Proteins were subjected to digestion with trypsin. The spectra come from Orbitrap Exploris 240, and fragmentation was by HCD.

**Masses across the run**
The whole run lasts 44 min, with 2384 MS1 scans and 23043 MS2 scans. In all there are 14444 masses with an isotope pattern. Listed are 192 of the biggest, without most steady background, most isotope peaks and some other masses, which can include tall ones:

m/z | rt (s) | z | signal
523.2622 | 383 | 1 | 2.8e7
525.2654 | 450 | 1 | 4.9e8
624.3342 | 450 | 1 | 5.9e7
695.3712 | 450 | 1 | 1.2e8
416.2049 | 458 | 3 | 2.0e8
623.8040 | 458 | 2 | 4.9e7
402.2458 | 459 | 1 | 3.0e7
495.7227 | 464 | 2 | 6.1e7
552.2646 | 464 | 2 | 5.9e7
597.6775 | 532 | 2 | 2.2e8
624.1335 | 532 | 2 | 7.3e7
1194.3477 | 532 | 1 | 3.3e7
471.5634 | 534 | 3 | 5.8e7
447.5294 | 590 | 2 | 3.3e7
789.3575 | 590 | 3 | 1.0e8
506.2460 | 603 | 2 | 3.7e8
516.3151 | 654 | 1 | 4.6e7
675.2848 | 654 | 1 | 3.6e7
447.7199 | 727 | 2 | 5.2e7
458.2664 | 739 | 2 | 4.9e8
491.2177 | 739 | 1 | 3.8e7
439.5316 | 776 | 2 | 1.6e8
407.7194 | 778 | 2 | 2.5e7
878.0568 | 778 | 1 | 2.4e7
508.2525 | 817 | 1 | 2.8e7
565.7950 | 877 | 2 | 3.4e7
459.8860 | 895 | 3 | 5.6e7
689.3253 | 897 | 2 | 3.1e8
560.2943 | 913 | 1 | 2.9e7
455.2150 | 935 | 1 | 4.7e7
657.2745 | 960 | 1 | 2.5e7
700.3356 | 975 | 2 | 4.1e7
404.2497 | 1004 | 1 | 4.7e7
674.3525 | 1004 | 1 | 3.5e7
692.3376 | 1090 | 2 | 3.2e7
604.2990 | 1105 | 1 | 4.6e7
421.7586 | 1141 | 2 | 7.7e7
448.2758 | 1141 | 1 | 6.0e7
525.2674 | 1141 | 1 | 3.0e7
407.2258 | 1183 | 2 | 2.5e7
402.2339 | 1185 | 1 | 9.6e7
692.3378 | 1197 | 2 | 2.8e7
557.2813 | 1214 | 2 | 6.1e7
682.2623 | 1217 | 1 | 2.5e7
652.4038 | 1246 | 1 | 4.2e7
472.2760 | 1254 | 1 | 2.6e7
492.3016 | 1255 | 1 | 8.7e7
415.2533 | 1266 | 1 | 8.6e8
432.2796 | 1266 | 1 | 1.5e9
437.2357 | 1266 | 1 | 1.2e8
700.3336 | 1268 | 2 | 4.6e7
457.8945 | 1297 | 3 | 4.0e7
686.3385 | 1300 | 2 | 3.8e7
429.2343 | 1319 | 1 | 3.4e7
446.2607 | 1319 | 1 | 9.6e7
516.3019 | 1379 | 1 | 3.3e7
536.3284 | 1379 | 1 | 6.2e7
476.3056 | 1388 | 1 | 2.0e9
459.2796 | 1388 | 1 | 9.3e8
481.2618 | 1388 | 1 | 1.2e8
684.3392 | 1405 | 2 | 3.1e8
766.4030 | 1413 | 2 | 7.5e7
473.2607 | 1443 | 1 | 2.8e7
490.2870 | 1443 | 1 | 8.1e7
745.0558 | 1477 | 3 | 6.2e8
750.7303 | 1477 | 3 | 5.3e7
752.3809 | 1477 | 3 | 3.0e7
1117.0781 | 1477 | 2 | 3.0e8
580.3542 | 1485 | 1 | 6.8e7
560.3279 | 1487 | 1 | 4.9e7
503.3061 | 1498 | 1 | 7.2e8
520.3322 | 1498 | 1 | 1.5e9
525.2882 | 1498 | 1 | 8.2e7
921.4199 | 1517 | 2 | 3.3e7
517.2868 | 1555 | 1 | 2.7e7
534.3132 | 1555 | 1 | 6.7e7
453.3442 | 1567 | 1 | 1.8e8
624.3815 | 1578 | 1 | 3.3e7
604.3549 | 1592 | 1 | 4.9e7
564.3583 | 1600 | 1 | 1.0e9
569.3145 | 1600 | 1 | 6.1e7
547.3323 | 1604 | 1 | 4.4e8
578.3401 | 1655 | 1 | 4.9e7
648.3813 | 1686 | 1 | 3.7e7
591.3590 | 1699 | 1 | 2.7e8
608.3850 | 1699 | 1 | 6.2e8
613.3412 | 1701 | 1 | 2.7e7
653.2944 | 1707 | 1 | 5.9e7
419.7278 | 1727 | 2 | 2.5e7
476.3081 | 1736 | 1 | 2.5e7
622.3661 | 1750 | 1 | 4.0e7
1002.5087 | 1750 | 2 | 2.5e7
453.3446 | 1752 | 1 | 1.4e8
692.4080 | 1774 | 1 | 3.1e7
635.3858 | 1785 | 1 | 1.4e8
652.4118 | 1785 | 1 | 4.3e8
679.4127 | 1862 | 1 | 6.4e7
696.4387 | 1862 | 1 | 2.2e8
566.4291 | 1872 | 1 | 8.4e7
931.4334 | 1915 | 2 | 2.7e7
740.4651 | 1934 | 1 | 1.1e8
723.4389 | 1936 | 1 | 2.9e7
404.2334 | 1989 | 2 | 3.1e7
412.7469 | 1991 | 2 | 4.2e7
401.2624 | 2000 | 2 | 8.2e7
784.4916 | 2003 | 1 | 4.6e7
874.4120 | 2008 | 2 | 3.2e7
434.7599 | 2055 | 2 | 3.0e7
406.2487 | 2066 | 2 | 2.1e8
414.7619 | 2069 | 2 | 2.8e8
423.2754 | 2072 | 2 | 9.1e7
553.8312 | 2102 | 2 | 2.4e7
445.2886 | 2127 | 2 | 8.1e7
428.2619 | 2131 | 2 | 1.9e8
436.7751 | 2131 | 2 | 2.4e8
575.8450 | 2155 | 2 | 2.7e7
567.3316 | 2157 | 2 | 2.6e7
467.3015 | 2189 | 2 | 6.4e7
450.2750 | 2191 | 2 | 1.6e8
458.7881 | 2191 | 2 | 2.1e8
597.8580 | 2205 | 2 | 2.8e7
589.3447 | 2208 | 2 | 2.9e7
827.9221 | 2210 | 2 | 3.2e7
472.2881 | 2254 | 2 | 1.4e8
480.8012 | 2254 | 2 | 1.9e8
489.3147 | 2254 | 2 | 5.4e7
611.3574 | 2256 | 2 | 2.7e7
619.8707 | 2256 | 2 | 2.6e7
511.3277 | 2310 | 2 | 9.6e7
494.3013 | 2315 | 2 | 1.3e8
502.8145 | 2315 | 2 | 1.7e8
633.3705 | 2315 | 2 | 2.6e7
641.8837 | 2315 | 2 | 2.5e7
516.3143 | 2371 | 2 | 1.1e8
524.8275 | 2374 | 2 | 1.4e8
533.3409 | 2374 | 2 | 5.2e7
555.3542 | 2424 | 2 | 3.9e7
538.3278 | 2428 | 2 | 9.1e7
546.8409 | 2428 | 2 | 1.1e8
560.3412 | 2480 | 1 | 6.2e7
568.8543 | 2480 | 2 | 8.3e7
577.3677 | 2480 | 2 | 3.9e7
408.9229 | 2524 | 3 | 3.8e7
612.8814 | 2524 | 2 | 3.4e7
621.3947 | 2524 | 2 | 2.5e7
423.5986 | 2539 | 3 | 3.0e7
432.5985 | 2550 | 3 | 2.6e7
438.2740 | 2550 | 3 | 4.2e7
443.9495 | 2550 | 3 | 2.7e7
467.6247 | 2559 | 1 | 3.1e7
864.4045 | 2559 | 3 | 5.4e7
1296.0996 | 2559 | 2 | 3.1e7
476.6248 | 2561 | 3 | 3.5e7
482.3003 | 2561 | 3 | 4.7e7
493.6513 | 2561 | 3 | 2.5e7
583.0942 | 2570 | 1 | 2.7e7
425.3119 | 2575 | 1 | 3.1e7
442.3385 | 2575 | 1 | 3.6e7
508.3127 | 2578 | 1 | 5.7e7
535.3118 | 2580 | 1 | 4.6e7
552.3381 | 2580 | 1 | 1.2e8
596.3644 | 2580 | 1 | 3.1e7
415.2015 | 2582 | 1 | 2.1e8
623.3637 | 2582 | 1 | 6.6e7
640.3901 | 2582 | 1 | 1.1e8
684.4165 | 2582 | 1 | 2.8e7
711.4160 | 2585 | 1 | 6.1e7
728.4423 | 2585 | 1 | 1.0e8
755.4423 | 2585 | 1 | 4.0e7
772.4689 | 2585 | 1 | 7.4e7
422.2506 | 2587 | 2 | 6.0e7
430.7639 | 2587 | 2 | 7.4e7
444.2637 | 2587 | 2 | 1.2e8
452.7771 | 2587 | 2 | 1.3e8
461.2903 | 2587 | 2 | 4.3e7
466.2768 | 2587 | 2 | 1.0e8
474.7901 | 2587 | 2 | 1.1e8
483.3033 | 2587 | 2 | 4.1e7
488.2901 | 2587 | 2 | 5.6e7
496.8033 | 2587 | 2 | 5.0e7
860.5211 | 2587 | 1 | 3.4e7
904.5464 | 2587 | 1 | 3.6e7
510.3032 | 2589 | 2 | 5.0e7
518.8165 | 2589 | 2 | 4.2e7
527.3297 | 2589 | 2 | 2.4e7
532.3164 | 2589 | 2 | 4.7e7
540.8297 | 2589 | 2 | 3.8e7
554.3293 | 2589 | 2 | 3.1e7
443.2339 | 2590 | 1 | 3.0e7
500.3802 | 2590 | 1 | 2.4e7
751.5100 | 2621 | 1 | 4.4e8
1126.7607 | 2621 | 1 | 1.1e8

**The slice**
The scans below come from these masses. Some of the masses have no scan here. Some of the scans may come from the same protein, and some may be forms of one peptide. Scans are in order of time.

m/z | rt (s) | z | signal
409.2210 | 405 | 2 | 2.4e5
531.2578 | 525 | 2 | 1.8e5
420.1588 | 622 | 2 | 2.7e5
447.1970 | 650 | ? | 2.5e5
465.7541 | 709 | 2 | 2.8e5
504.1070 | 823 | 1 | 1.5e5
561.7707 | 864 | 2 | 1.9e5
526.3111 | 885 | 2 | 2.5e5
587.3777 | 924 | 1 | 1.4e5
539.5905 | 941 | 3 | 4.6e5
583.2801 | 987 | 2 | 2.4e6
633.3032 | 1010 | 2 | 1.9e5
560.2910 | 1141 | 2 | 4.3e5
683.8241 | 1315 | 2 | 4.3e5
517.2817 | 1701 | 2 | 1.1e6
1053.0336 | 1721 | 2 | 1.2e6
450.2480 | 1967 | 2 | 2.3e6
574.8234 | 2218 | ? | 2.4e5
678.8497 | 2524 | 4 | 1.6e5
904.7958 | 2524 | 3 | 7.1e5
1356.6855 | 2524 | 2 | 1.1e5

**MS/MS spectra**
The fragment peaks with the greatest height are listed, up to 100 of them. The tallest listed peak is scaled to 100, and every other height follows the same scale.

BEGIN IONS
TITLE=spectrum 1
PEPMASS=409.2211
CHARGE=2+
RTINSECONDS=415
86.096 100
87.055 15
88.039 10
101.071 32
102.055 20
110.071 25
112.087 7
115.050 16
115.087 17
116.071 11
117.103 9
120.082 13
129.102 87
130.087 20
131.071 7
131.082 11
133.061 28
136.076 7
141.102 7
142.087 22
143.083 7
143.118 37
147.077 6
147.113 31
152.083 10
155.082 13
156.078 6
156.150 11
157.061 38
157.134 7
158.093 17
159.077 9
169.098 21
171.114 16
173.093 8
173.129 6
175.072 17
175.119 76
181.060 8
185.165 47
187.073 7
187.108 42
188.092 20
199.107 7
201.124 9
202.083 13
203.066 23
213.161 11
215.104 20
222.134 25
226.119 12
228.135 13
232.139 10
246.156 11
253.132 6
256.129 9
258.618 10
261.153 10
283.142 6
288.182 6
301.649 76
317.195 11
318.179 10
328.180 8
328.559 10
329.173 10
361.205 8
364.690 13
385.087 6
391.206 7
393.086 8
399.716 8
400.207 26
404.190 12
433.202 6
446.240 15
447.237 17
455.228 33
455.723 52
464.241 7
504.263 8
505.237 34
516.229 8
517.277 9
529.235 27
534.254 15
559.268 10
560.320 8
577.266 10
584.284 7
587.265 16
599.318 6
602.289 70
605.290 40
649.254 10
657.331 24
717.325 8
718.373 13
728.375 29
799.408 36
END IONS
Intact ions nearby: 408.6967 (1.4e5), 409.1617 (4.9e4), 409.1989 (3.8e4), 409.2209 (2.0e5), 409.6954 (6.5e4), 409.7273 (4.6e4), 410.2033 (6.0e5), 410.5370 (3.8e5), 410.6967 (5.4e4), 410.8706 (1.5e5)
ID: VLATDGNK
Confidence in the match: 90%
Also possible: nothing close
Interpreted peaks:
Imm-L/I: 86.10
Imm-N: 87.06
Imm-D: 88.04
y1-H2O: 129.10
y1-NH3: 130.09
y1: 147.11
a2: 185.17
b2: 213.16
y2: 261.15
y3: 318.18
y4: 433.20
y5: 534.25
y6: 605.29
y7: 718.37

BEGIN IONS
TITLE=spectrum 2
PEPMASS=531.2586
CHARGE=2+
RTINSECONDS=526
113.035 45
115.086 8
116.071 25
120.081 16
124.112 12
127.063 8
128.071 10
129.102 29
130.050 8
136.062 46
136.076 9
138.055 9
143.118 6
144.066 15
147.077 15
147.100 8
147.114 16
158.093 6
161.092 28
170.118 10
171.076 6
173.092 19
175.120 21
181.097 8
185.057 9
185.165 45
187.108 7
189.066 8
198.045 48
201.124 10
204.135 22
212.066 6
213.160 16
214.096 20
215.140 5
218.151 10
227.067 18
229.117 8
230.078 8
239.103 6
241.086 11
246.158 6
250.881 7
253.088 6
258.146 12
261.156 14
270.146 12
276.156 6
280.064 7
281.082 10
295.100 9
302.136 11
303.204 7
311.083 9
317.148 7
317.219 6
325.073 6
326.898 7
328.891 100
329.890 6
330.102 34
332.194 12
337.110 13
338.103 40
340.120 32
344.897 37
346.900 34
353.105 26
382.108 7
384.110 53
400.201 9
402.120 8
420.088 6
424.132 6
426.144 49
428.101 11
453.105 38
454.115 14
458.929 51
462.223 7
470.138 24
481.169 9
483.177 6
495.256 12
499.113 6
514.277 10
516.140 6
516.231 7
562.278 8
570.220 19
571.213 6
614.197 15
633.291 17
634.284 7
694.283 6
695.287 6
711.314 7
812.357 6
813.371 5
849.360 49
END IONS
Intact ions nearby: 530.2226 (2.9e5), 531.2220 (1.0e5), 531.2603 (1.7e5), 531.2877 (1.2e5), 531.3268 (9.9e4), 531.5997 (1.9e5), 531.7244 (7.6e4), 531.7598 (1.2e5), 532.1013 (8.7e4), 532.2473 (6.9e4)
ID: VLSEGNADEK
Confidence in the match: 90%
Also possible: nothing close
Interpreted peaks:
y1-H2O: 129.10
y1: 147.11
a2: 185.17
b2: 213.16
y2-H2O: 258.15
y2: 276.16
y6(2+): 317.15
y4: 462.22
y6: 633.29
y8: 849.36

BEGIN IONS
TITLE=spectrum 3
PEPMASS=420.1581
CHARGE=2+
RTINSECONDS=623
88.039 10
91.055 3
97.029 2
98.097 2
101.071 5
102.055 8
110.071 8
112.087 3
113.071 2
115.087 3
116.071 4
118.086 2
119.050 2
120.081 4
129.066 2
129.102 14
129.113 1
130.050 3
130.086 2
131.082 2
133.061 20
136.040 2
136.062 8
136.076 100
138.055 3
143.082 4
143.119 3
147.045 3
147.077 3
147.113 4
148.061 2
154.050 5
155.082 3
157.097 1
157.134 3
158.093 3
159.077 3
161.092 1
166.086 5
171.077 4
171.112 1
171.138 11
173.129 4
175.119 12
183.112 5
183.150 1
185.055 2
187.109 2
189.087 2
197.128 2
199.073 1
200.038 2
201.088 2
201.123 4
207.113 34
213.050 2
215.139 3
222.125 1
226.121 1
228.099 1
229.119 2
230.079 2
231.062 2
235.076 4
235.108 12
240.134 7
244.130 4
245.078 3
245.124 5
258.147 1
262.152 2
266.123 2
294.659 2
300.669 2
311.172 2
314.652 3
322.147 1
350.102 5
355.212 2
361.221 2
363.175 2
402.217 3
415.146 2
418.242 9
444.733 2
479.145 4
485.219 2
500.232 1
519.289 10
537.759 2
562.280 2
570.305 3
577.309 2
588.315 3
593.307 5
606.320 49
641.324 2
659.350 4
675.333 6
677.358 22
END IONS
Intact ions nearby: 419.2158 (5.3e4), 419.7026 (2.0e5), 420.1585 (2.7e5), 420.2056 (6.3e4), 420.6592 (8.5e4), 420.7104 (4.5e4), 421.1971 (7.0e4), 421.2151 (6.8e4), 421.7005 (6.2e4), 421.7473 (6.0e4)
ID: SM(ox)DELDN
Confidence in the match: 90%
Also possible: nothing close
Interpreted peaks:
Imm-D: 88.04
Imm-E: 102.06
y1: 133.06
b2-CH4SO: 171.08
y2-H2O: 230.08
y2-NH3: 231.06
b2: 235.08
b3: 350.10
b4-CH4SO: 415.15
b4: 479.15

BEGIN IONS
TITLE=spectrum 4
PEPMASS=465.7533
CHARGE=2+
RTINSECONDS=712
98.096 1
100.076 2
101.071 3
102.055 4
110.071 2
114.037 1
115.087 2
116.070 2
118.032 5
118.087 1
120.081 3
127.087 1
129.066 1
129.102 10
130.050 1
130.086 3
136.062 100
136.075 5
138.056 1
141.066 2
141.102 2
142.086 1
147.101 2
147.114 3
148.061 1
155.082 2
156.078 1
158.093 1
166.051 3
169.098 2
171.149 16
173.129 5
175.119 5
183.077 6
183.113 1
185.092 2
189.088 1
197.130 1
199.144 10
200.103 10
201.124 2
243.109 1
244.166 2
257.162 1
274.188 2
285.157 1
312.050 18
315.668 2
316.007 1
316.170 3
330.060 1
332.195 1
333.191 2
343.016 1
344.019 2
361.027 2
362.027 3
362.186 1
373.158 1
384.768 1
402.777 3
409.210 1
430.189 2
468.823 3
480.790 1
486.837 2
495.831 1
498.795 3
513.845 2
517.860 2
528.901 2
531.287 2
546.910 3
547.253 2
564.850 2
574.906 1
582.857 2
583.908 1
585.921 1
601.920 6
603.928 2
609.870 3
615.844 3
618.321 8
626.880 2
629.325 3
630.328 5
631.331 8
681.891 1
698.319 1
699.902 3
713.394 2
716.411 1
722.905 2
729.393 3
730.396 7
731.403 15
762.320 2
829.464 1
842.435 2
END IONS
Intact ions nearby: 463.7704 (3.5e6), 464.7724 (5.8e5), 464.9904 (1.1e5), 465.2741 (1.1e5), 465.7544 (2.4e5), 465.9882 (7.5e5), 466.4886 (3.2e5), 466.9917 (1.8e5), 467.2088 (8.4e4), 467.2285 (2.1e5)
ID: AQLSQEVR
Confidence in the match: 90%
Also possible: nothing close
Interpreted peaks:
Imm-Q: 101.07
Imm-E: 102.06
y1-NH3: 158.09
y1: 175.12
b2-NH3: 183.08
b2: 200.10
y2-NH3: 257.16
y2: 274.19
y4: 531.29
y5: 618.32
y6-H2O: 713.39
y6: 731.40
y7-NH3: 842.44

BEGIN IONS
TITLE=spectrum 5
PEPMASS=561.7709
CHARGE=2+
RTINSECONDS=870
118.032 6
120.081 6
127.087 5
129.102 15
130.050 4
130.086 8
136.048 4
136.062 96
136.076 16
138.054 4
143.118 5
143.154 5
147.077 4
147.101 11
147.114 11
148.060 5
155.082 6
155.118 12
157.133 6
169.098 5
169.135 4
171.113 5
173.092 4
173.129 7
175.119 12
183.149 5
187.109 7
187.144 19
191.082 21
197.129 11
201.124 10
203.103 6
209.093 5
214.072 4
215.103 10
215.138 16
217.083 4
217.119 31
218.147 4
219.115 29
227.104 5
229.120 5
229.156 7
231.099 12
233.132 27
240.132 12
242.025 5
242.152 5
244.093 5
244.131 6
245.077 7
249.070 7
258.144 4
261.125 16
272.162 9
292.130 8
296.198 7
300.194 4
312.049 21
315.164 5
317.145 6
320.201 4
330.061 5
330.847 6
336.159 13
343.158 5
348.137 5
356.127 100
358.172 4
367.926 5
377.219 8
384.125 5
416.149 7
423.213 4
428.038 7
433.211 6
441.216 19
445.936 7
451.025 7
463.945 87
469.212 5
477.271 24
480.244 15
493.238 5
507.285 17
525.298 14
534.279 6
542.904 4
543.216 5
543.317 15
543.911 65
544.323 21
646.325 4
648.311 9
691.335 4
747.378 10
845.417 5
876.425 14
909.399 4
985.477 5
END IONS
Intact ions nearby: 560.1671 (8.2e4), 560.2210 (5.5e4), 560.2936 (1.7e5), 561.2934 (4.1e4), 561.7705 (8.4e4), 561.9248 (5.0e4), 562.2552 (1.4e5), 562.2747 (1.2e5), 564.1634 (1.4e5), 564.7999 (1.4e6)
ID: M(ox)VEVNNC(cam)LK
Confidence in the match: 90%
Also possible: nothing close
Interpreted peaks:
y1-H2O: 129.10
y1-NH3: 130.09
y1: 147.11
a2: 219.12
y4: 534.28
y5: 648.31
y6: 747.38
y7: 876.43

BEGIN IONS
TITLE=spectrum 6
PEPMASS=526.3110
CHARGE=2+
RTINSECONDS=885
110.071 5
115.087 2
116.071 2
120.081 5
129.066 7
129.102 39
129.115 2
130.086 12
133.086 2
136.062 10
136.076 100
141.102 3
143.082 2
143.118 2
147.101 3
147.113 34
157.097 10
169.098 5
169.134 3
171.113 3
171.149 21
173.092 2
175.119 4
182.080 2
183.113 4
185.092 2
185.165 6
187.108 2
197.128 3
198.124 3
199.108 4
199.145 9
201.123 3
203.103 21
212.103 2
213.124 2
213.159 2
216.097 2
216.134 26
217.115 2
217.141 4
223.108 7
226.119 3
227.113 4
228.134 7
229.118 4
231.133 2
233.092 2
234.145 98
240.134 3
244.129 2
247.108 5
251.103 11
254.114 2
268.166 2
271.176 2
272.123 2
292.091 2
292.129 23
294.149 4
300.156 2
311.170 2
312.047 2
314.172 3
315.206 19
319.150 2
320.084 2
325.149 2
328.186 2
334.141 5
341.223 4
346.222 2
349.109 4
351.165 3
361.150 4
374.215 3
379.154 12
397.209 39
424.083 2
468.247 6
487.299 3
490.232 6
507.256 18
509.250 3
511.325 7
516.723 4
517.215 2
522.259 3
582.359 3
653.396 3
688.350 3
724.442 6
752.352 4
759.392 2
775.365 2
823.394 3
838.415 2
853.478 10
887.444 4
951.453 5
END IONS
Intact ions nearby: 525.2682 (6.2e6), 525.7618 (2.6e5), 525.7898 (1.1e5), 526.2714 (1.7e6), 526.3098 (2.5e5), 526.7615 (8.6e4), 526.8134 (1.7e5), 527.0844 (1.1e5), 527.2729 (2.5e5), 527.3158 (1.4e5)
ID: VVEAAAPVPAK
Confidence in the match: 99%
Also possible: nothing close
Interpreted peaks:
y1-H2O: 129.10
y1-NH3: 130.09
y1: 147.11
a2: 171.15
b2: 199.15
y2-NH3: 201.12
y3: 315.21
b3: 328.19
y5: 511.33
y6: 582.36
y7: 653.40
y8: 724.44
y9: 853.48

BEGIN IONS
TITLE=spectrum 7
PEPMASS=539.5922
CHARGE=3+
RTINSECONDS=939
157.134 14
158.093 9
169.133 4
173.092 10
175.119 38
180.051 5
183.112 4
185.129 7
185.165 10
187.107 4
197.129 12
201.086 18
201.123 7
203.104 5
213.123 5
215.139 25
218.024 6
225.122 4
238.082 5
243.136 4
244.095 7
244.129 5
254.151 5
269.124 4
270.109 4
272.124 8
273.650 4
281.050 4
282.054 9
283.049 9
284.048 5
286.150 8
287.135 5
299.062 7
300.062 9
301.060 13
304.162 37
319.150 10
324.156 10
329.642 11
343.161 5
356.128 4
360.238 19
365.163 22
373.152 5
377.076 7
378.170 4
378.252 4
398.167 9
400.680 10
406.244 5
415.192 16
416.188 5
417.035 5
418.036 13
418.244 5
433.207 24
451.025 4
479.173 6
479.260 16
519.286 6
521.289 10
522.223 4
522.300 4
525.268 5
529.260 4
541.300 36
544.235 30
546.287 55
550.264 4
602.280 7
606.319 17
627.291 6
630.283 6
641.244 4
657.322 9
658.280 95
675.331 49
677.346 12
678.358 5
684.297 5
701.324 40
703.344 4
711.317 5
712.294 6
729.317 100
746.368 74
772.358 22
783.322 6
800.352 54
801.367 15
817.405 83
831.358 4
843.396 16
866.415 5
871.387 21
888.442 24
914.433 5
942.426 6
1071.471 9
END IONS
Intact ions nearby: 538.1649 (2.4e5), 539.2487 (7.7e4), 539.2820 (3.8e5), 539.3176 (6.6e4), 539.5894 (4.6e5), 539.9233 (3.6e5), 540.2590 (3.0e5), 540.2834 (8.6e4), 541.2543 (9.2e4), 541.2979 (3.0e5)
ID: REEENAAAAEIEER
Confidence in the match: 99%
Also possible: nothing close
Interpreted peaks:
y1-NH3: 158.09
internal AE-CO: 173.09
y1: 175.12
internal AE: 201.09
internal EI-CO: 215.14
internal EI-H2O: 225.12
internal EI: 243.14
internal EN: 244.10
b2-NH3: 269.12
internal AAE: 272.12
y4(2+): 273.65
b2: 286.15
y2-NH3: 287.14
y2: 304.16
b5(2+): 329.64
internal AAAE: 343.16
b6(2+): 365.16
b3-NH3: 398.17
b7(2+): 400.68
b3: 415.19
y3: 433.21
y4-NH3: 529.26
b4: 544.24
y4: 546.29
a5: 630.28
y5-H2O: 657.32
b5: 658.28
y5: 675.33
a6: 701.32
b6-NH3: 712.29
b6: 729.32
y6: 746.37
a7: 772.36
b7-NH3: 783.32
b7: 800.35
y7: 817.41
a8: 843.40
b8: 871.39
y8: 888.44
a9: 914.43
b9: 942.43
b10: 1071.47

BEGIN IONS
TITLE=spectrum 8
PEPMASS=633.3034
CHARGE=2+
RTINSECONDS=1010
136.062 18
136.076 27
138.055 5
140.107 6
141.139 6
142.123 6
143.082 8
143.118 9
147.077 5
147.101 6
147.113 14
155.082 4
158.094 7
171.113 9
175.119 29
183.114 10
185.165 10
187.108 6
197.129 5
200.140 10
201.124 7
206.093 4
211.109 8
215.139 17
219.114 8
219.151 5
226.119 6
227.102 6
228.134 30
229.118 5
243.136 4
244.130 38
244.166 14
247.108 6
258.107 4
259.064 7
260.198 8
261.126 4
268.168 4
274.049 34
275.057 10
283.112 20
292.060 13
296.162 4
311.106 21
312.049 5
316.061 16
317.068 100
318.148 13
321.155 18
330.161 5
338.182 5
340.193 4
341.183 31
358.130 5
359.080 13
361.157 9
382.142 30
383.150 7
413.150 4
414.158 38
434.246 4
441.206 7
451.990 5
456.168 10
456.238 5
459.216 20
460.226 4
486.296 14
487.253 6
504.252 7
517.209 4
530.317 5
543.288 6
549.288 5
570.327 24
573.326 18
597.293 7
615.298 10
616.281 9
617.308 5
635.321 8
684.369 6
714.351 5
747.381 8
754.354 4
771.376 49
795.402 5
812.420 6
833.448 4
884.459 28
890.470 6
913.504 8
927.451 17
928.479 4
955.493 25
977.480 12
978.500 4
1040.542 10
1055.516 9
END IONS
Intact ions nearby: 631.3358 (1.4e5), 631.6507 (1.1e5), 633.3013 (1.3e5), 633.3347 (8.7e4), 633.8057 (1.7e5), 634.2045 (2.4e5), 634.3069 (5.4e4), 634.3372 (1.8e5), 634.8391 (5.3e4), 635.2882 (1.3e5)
ID: M(ox)YAIGGNPEAAR
Confidence in the match: 99%
Also possible: nothing close
Interpreted peaks:
Imm-Y: 136.08
y1-NH3: 158.09
y1: 175.12
internal IGG: 228.13
b2-CH4SO: 247.11
a2: 283.11
b2: 311.11
b3: 382.14
y5: 543.29
y7: 714.35
y8-NH3: 754.35
y8: 771.38
y9: 884.46
y10: 955.49

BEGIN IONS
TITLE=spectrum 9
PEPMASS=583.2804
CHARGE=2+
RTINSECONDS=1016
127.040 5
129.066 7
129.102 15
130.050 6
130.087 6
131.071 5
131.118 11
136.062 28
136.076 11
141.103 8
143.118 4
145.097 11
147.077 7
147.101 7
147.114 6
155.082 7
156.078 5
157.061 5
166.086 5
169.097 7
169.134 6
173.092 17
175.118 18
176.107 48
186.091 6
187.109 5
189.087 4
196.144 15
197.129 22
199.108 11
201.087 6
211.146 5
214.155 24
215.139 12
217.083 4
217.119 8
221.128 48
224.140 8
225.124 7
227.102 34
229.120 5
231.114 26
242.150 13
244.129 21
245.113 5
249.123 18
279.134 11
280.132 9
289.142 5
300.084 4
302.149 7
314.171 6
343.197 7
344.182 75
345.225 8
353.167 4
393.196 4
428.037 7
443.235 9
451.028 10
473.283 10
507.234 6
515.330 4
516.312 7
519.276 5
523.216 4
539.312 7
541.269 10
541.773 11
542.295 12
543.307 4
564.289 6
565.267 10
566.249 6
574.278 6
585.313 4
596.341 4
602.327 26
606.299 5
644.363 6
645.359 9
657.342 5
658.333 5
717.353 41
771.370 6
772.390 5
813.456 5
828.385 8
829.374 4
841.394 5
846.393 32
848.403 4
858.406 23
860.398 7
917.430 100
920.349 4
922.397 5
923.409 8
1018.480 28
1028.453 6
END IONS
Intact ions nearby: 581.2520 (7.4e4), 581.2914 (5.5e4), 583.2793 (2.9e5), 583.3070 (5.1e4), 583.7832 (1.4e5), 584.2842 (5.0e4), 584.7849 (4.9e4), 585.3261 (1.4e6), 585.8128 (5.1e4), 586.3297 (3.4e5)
ID: FTAEDEQGLR
Confidence in the match: 99%
Also possible: nothing close
Interpreted peaks:
y1: 175.12
a2: 221.13
b2-H2O: 231.11
b2: 249.12
b3-H2O: 302.15
y3: 345.23
y4: 473.28
parent-H2O(2+): 574.28
y5: 602.33
y6: 717.35
y7-H2O: 828.39
y7-NH3: 829.37
y7: 846.39
y8: 917.43
y9: 1018.48

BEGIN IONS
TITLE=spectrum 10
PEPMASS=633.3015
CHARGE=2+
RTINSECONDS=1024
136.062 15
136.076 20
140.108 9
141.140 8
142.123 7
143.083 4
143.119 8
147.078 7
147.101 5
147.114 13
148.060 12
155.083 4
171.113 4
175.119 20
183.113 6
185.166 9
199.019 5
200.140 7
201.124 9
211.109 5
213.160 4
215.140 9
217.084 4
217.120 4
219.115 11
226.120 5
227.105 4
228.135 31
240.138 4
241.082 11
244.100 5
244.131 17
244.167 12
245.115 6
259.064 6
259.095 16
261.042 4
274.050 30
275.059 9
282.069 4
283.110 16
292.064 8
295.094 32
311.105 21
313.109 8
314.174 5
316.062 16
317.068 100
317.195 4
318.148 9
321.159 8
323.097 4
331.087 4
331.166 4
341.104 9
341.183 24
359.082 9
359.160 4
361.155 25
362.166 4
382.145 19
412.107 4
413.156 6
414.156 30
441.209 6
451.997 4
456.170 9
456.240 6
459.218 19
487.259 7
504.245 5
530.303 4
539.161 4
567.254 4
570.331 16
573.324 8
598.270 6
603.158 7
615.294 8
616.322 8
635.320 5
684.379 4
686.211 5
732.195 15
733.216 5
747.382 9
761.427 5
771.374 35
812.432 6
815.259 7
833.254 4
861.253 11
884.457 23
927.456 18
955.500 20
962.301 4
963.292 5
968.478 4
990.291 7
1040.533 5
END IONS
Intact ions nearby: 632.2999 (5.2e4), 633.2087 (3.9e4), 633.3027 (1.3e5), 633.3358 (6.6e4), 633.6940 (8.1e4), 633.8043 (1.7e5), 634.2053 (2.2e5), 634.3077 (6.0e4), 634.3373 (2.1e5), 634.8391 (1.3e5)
The same precursor as scan 8 and at about the same time. The peaks in common include that scan's b2, b3, y1, y8, y9 and y10.
ID: M(ox)YAIGGNPEAAR
Confidence in the match: 90%
Also possible: nothing close
Interpreted peaks:
Imm-Y: 136.08
y1: 175.12
a2: 283.11
b2: 311.11
y3: 317.20
b3-CH4SO: 318.15
b3: 382.15
y8: 771.37
y9: 884.46
y10: 955.50

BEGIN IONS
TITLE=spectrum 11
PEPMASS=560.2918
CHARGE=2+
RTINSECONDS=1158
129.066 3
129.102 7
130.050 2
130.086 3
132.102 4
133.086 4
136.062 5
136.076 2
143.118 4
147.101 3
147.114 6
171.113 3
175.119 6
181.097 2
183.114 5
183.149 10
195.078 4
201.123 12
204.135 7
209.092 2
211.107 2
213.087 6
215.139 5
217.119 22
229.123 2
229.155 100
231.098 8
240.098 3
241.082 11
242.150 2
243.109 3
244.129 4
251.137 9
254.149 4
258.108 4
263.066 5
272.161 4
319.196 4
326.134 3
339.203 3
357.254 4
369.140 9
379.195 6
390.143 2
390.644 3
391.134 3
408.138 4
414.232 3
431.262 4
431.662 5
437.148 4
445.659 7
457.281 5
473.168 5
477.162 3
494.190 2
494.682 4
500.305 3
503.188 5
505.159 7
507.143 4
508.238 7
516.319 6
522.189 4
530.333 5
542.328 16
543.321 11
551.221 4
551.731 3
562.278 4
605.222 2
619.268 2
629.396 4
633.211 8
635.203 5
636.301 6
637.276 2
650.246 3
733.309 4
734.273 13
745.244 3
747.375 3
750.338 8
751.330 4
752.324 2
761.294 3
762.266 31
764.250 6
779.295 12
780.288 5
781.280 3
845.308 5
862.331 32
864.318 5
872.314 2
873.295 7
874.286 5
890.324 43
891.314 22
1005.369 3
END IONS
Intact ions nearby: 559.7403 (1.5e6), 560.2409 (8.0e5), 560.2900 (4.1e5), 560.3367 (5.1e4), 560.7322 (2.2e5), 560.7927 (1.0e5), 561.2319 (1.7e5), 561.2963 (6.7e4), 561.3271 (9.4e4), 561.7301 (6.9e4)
ID: EVDM(ox)VVNIGK
Confidence in the match: 90%
Also possible: nothing close
Interpreted peaks:
y1-H2O: 129.10
y1-NH3: 130.09
y1: 147.11
a2: 201.12
y2: 204.14
b2-H2O: 211.11
b2: 229.12
b3-H2O: 326.13
y4-NH3: 414.23
y4: 431.26
b4-H2O: 473.17
y5: 530.33
y6: 629.40

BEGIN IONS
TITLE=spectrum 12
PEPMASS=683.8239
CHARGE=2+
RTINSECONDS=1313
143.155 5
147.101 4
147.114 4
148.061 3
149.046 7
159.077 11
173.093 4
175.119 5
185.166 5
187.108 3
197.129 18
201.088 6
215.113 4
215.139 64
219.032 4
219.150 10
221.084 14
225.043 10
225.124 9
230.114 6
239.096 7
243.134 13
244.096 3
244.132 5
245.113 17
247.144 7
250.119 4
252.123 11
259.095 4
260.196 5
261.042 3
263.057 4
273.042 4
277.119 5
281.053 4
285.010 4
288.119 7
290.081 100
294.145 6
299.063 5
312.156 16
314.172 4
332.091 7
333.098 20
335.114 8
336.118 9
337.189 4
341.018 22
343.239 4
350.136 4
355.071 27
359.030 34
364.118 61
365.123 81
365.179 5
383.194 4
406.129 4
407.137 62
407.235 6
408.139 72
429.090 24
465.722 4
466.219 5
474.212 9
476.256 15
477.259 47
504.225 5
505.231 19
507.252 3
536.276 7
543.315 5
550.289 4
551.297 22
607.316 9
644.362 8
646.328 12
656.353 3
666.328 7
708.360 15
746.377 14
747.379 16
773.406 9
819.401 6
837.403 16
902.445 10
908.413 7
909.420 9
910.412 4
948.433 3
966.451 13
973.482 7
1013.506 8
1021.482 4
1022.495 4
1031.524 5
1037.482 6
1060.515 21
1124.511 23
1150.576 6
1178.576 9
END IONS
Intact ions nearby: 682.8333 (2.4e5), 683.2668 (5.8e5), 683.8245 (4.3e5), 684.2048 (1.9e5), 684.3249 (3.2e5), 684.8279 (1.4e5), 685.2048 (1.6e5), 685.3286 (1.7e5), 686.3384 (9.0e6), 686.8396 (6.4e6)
ID: EISAEETAEM(ox)LK
Confidence in the match: 99%
Also possible: nothing close
Interpreted peaks:
y1: 147.11
a2: 215.14
b2-H2O: 225.12
b2: 243.13
y2: 260.20
b3-H2O: 312.16
b4-H2O: 383.19
y3: 407.24
y4: 536.28
y5-CH4SO: 543.32
y5: 607.32
y6-CH4SO: 644.36
y6: 708.36
y7-CH4SO: 773.41
y7-H2O: 819.40
y7: 837.40
y8-CH4SO: 902.45
y8-H2O: 948.43
y8: 966.45
y9-CH4SO: 973.48
y9: 1037.48
y10-CH4SO: 1060.52
y10: 1124.51

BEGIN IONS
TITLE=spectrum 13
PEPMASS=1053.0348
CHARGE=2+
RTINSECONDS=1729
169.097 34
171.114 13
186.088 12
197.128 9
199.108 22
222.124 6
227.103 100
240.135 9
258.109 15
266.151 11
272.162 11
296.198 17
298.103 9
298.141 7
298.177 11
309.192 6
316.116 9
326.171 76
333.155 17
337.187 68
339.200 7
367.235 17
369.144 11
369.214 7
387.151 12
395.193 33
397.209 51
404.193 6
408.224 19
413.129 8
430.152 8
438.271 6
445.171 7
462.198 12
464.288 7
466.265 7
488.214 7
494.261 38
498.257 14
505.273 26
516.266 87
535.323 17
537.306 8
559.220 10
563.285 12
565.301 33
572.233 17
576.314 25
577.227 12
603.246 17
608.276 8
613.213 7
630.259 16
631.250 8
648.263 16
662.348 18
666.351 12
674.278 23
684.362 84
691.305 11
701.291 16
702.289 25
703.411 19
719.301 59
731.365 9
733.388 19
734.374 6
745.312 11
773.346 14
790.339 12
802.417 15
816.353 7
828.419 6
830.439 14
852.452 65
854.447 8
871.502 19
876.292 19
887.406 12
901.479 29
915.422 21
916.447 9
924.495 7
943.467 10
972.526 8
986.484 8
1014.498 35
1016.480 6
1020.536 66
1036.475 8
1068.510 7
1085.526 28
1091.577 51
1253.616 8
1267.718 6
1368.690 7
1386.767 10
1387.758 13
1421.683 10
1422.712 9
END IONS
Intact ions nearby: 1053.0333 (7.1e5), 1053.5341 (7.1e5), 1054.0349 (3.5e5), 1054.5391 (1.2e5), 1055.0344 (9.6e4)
ID: FGQEDAAPVVAPAPAPAPEVAT
Confidence in the match: 99%
Also possible: nothing close
Interpreted peaks:
internal AAP: 240.14
internal DAA: 258.11
internal PAP: 266.15
y3-H2O: 272.16
internal PVV: 296.20
internal EDA-H2O: 298.10
internal APE: 298.14
internal EDA: 316.12
internal PEV: 326.17
b3: 333.16
internal APAP: 337.19
internal AAPV: 339.20
internal APVV: 367.24
internal EDAA: 387.15
internal PAPE: 395.19
internal APEV: 397.21
b4-NH3: 445.17
b4: 462.20
internal PVVAP: 464.29
internal PAPEV: 494.26
y5-H2O: 498.26
y5: 516.27
internal PVVAPA: 535.32
b5-H2O: 559.22
internal PAPAPE: 563.29
internal PAPEVA: 565.30
b5: 577.23
b6: 648.26
y7-H2O: 666.35
y7: 684.36
a7: 691.31
b7-H2O: 701.29
b7: 719.30
b8: 816.35
y9: 852.45
b9: 915.42
b10: 1014.50
y11: 1020.54
b11-NH3: 1068.51
b11: 1085.53
y12: 1091.58
b13: 1253.62
y15: 1386.77

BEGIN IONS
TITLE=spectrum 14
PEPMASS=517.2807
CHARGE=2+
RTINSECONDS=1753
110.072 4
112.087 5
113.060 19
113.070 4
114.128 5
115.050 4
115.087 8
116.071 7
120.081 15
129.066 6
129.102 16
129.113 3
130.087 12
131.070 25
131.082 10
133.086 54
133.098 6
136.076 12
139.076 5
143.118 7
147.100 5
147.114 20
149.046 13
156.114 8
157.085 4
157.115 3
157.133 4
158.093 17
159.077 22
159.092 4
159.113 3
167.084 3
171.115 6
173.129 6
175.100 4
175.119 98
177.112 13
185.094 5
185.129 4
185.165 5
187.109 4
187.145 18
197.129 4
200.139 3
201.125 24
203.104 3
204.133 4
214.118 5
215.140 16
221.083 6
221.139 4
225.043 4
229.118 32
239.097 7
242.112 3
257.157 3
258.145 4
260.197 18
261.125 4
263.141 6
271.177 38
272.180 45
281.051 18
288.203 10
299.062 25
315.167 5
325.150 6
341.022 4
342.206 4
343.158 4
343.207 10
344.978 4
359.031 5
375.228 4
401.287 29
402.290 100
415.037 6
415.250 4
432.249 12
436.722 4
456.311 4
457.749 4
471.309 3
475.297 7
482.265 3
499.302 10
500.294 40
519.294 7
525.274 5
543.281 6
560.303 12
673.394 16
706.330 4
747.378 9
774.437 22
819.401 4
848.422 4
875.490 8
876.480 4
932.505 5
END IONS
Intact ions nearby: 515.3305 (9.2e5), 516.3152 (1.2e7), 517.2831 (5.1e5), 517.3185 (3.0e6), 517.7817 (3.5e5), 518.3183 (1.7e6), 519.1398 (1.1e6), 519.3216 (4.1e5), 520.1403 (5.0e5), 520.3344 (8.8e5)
ID: TGTTLQGDLK
Confidence in the match: 99%
Also possible: nothing close
Interpreted peaks:
y1-H2O: 129.10
y1-NH3: 130.09
a2: 131.08
y1: 147.11
b2: 159.08
b3-H2O: 242.11
y2: 260.20
b4-H2O: 343.16
y3: 375.23
y4: 432.25
y9-H2O(2+): 457.75
y5-NH3: 543.28
y5: 560.30
y6: 673.39
y7: 774.44
y8: 875.49
y9: 932.51

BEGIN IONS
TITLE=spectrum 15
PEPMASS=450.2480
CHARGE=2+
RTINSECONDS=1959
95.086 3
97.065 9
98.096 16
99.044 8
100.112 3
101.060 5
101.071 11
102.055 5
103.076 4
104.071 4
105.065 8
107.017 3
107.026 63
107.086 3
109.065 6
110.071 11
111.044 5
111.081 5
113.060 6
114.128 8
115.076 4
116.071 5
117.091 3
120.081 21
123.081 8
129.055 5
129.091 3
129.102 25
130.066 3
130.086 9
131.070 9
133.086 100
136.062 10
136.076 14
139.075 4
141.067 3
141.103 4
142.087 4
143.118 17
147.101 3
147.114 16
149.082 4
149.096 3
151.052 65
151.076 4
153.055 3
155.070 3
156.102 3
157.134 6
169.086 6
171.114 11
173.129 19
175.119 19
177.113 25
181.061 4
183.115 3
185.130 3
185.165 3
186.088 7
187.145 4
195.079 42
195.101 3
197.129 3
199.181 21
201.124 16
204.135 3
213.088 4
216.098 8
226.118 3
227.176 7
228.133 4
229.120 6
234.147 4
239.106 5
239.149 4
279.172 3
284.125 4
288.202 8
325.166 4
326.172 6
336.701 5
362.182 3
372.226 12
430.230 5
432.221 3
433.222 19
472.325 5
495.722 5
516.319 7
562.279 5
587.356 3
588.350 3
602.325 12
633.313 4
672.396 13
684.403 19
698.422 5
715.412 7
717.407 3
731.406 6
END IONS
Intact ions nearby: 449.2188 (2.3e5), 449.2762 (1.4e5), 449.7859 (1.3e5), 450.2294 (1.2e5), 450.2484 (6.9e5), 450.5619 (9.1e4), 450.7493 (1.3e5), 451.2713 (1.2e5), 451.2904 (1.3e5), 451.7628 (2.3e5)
ID: SQPDAIIR
Confidence in the match: 90%
Also possible: nothing close
Interpreted peaks:
Imm-Q: 101.07
y1: 175.12
b2: 216.10
y2: 288.20
y4: 472.33
y5: 587.36
y6: 684.40

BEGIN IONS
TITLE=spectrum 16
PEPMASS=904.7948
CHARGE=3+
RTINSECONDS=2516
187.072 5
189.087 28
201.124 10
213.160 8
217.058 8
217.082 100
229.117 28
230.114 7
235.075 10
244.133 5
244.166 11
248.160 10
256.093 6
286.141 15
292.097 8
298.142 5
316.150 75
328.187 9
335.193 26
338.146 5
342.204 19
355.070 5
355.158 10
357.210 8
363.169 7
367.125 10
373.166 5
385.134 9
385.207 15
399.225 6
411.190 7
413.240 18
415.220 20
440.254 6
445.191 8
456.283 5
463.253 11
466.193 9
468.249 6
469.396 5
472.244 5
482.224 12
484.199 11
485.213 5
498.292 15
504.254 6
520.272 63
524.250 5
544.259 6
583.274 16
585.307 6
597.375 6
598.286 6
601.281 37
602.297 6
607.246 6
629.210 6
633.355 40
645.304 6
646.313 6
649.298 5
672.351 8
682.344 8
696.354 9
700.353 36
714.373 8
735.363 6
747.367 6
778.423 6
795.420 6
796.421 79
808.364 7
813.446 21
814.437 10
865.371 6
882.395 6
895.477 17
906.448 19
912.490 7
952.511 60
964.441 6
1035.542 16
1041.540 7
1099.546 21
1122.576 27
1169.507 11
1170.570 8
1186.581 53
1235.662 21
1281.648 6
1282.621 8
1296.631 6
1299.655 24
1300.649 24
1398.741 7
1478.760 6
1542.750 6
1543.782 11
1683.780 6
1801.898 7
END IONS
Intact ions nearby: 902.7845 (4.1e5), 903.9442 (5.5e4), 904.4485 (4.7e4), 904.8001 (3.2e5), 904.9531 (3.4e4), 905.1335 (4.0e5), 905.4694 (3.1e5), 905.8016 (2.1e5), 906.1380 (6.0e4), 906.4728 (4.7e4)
ID: SEVVEGVIVEEGSVISM(ox)GVYLGQSTK
Confidence in the match: 99%
Also possible: nothing close
Interpreted peaks:
internal EG: 187.07
a2: 189.09
internal IS: 201.12
internal VI: 213.16
b2: 217.08
internal EV: 229.12
internal SM(ox): 235.08
y2: 248.16
internal VEG: 286.14
internal SM(ox)G: 292.10
b3-H2O: 298.14
b3: 316.15
internal EVV: 328.19
y3: 335.19
internal IVE: 342.20
internal VVEG: 385.21
internal EGVI: 399.23
b4: 415.22
y4: 463.25
y9-NH3(2+): 468.25
y5: 520.27
b5: 544.26
b6-H2O: 583.27
b6: 601.28
y6: 633.36
b7-H2O: 682.34
b7: 700.35
y7-H2O: 778.42
b8-H2O: 795.42
y7: 796.42
b8: 813.45
y8: 895.48
b9: 912.49
y9: 952.51
y10-CH4SO: 1035.54
b10: 1041.54
y10: 1099.55
y11-CH4SO: 1122.58
b11: 1170.57
y11: 1186.58
y12-CH4SO: 1235.66
y12-H2O: 1281.65
y12-NH3: 1282.62
b13-H2O: 1296.63
y12: 1299.66
y12 isotope: 1300.65
y13: 1398.74

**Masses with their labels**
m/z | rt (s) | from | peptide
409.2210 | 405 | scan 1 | VLATDGNK
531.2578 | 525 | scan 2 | VLSEGNADEK
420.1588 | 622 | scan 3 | SM(ox)DELDN
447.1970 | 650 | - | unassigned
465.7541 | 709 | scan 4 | AQLSQEVR
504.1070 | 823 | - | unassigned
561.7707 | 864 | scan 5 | M(ox)VEVNNC(cam)LK
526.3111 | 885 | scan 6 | VVEAAAPVPAK
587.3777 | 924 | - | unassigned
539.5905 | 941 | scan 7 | REEENAAAAEIEER
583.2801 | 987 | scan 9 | FTAEDEQGLR
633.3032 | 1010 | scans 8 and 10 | M(ox)YAIGGNPEAAR
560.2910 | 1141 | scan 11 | EVDM(ox)VVNIGK
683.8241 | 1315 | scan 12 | EISAEETAEM(ox)LK
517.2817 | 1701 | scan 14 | TGTTLQGDLK
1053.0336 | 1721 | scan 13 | FGQEDAAPVVAPAPAPAPEVAT
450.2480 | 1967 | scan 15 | SQPDAIIR
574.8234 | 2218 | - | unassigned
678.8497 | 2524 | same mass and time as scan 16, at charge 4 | SEVVEGVIVEEGSVISM(ox)GVYLGQSTK
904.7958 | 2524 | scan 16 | SEVVEGVIVEEGSVISM(ox)GVYLGQSTK
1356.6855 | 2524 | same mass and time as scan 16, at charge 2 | SEVVEGVIVEEGSVISM(ox)GVYLGQSTK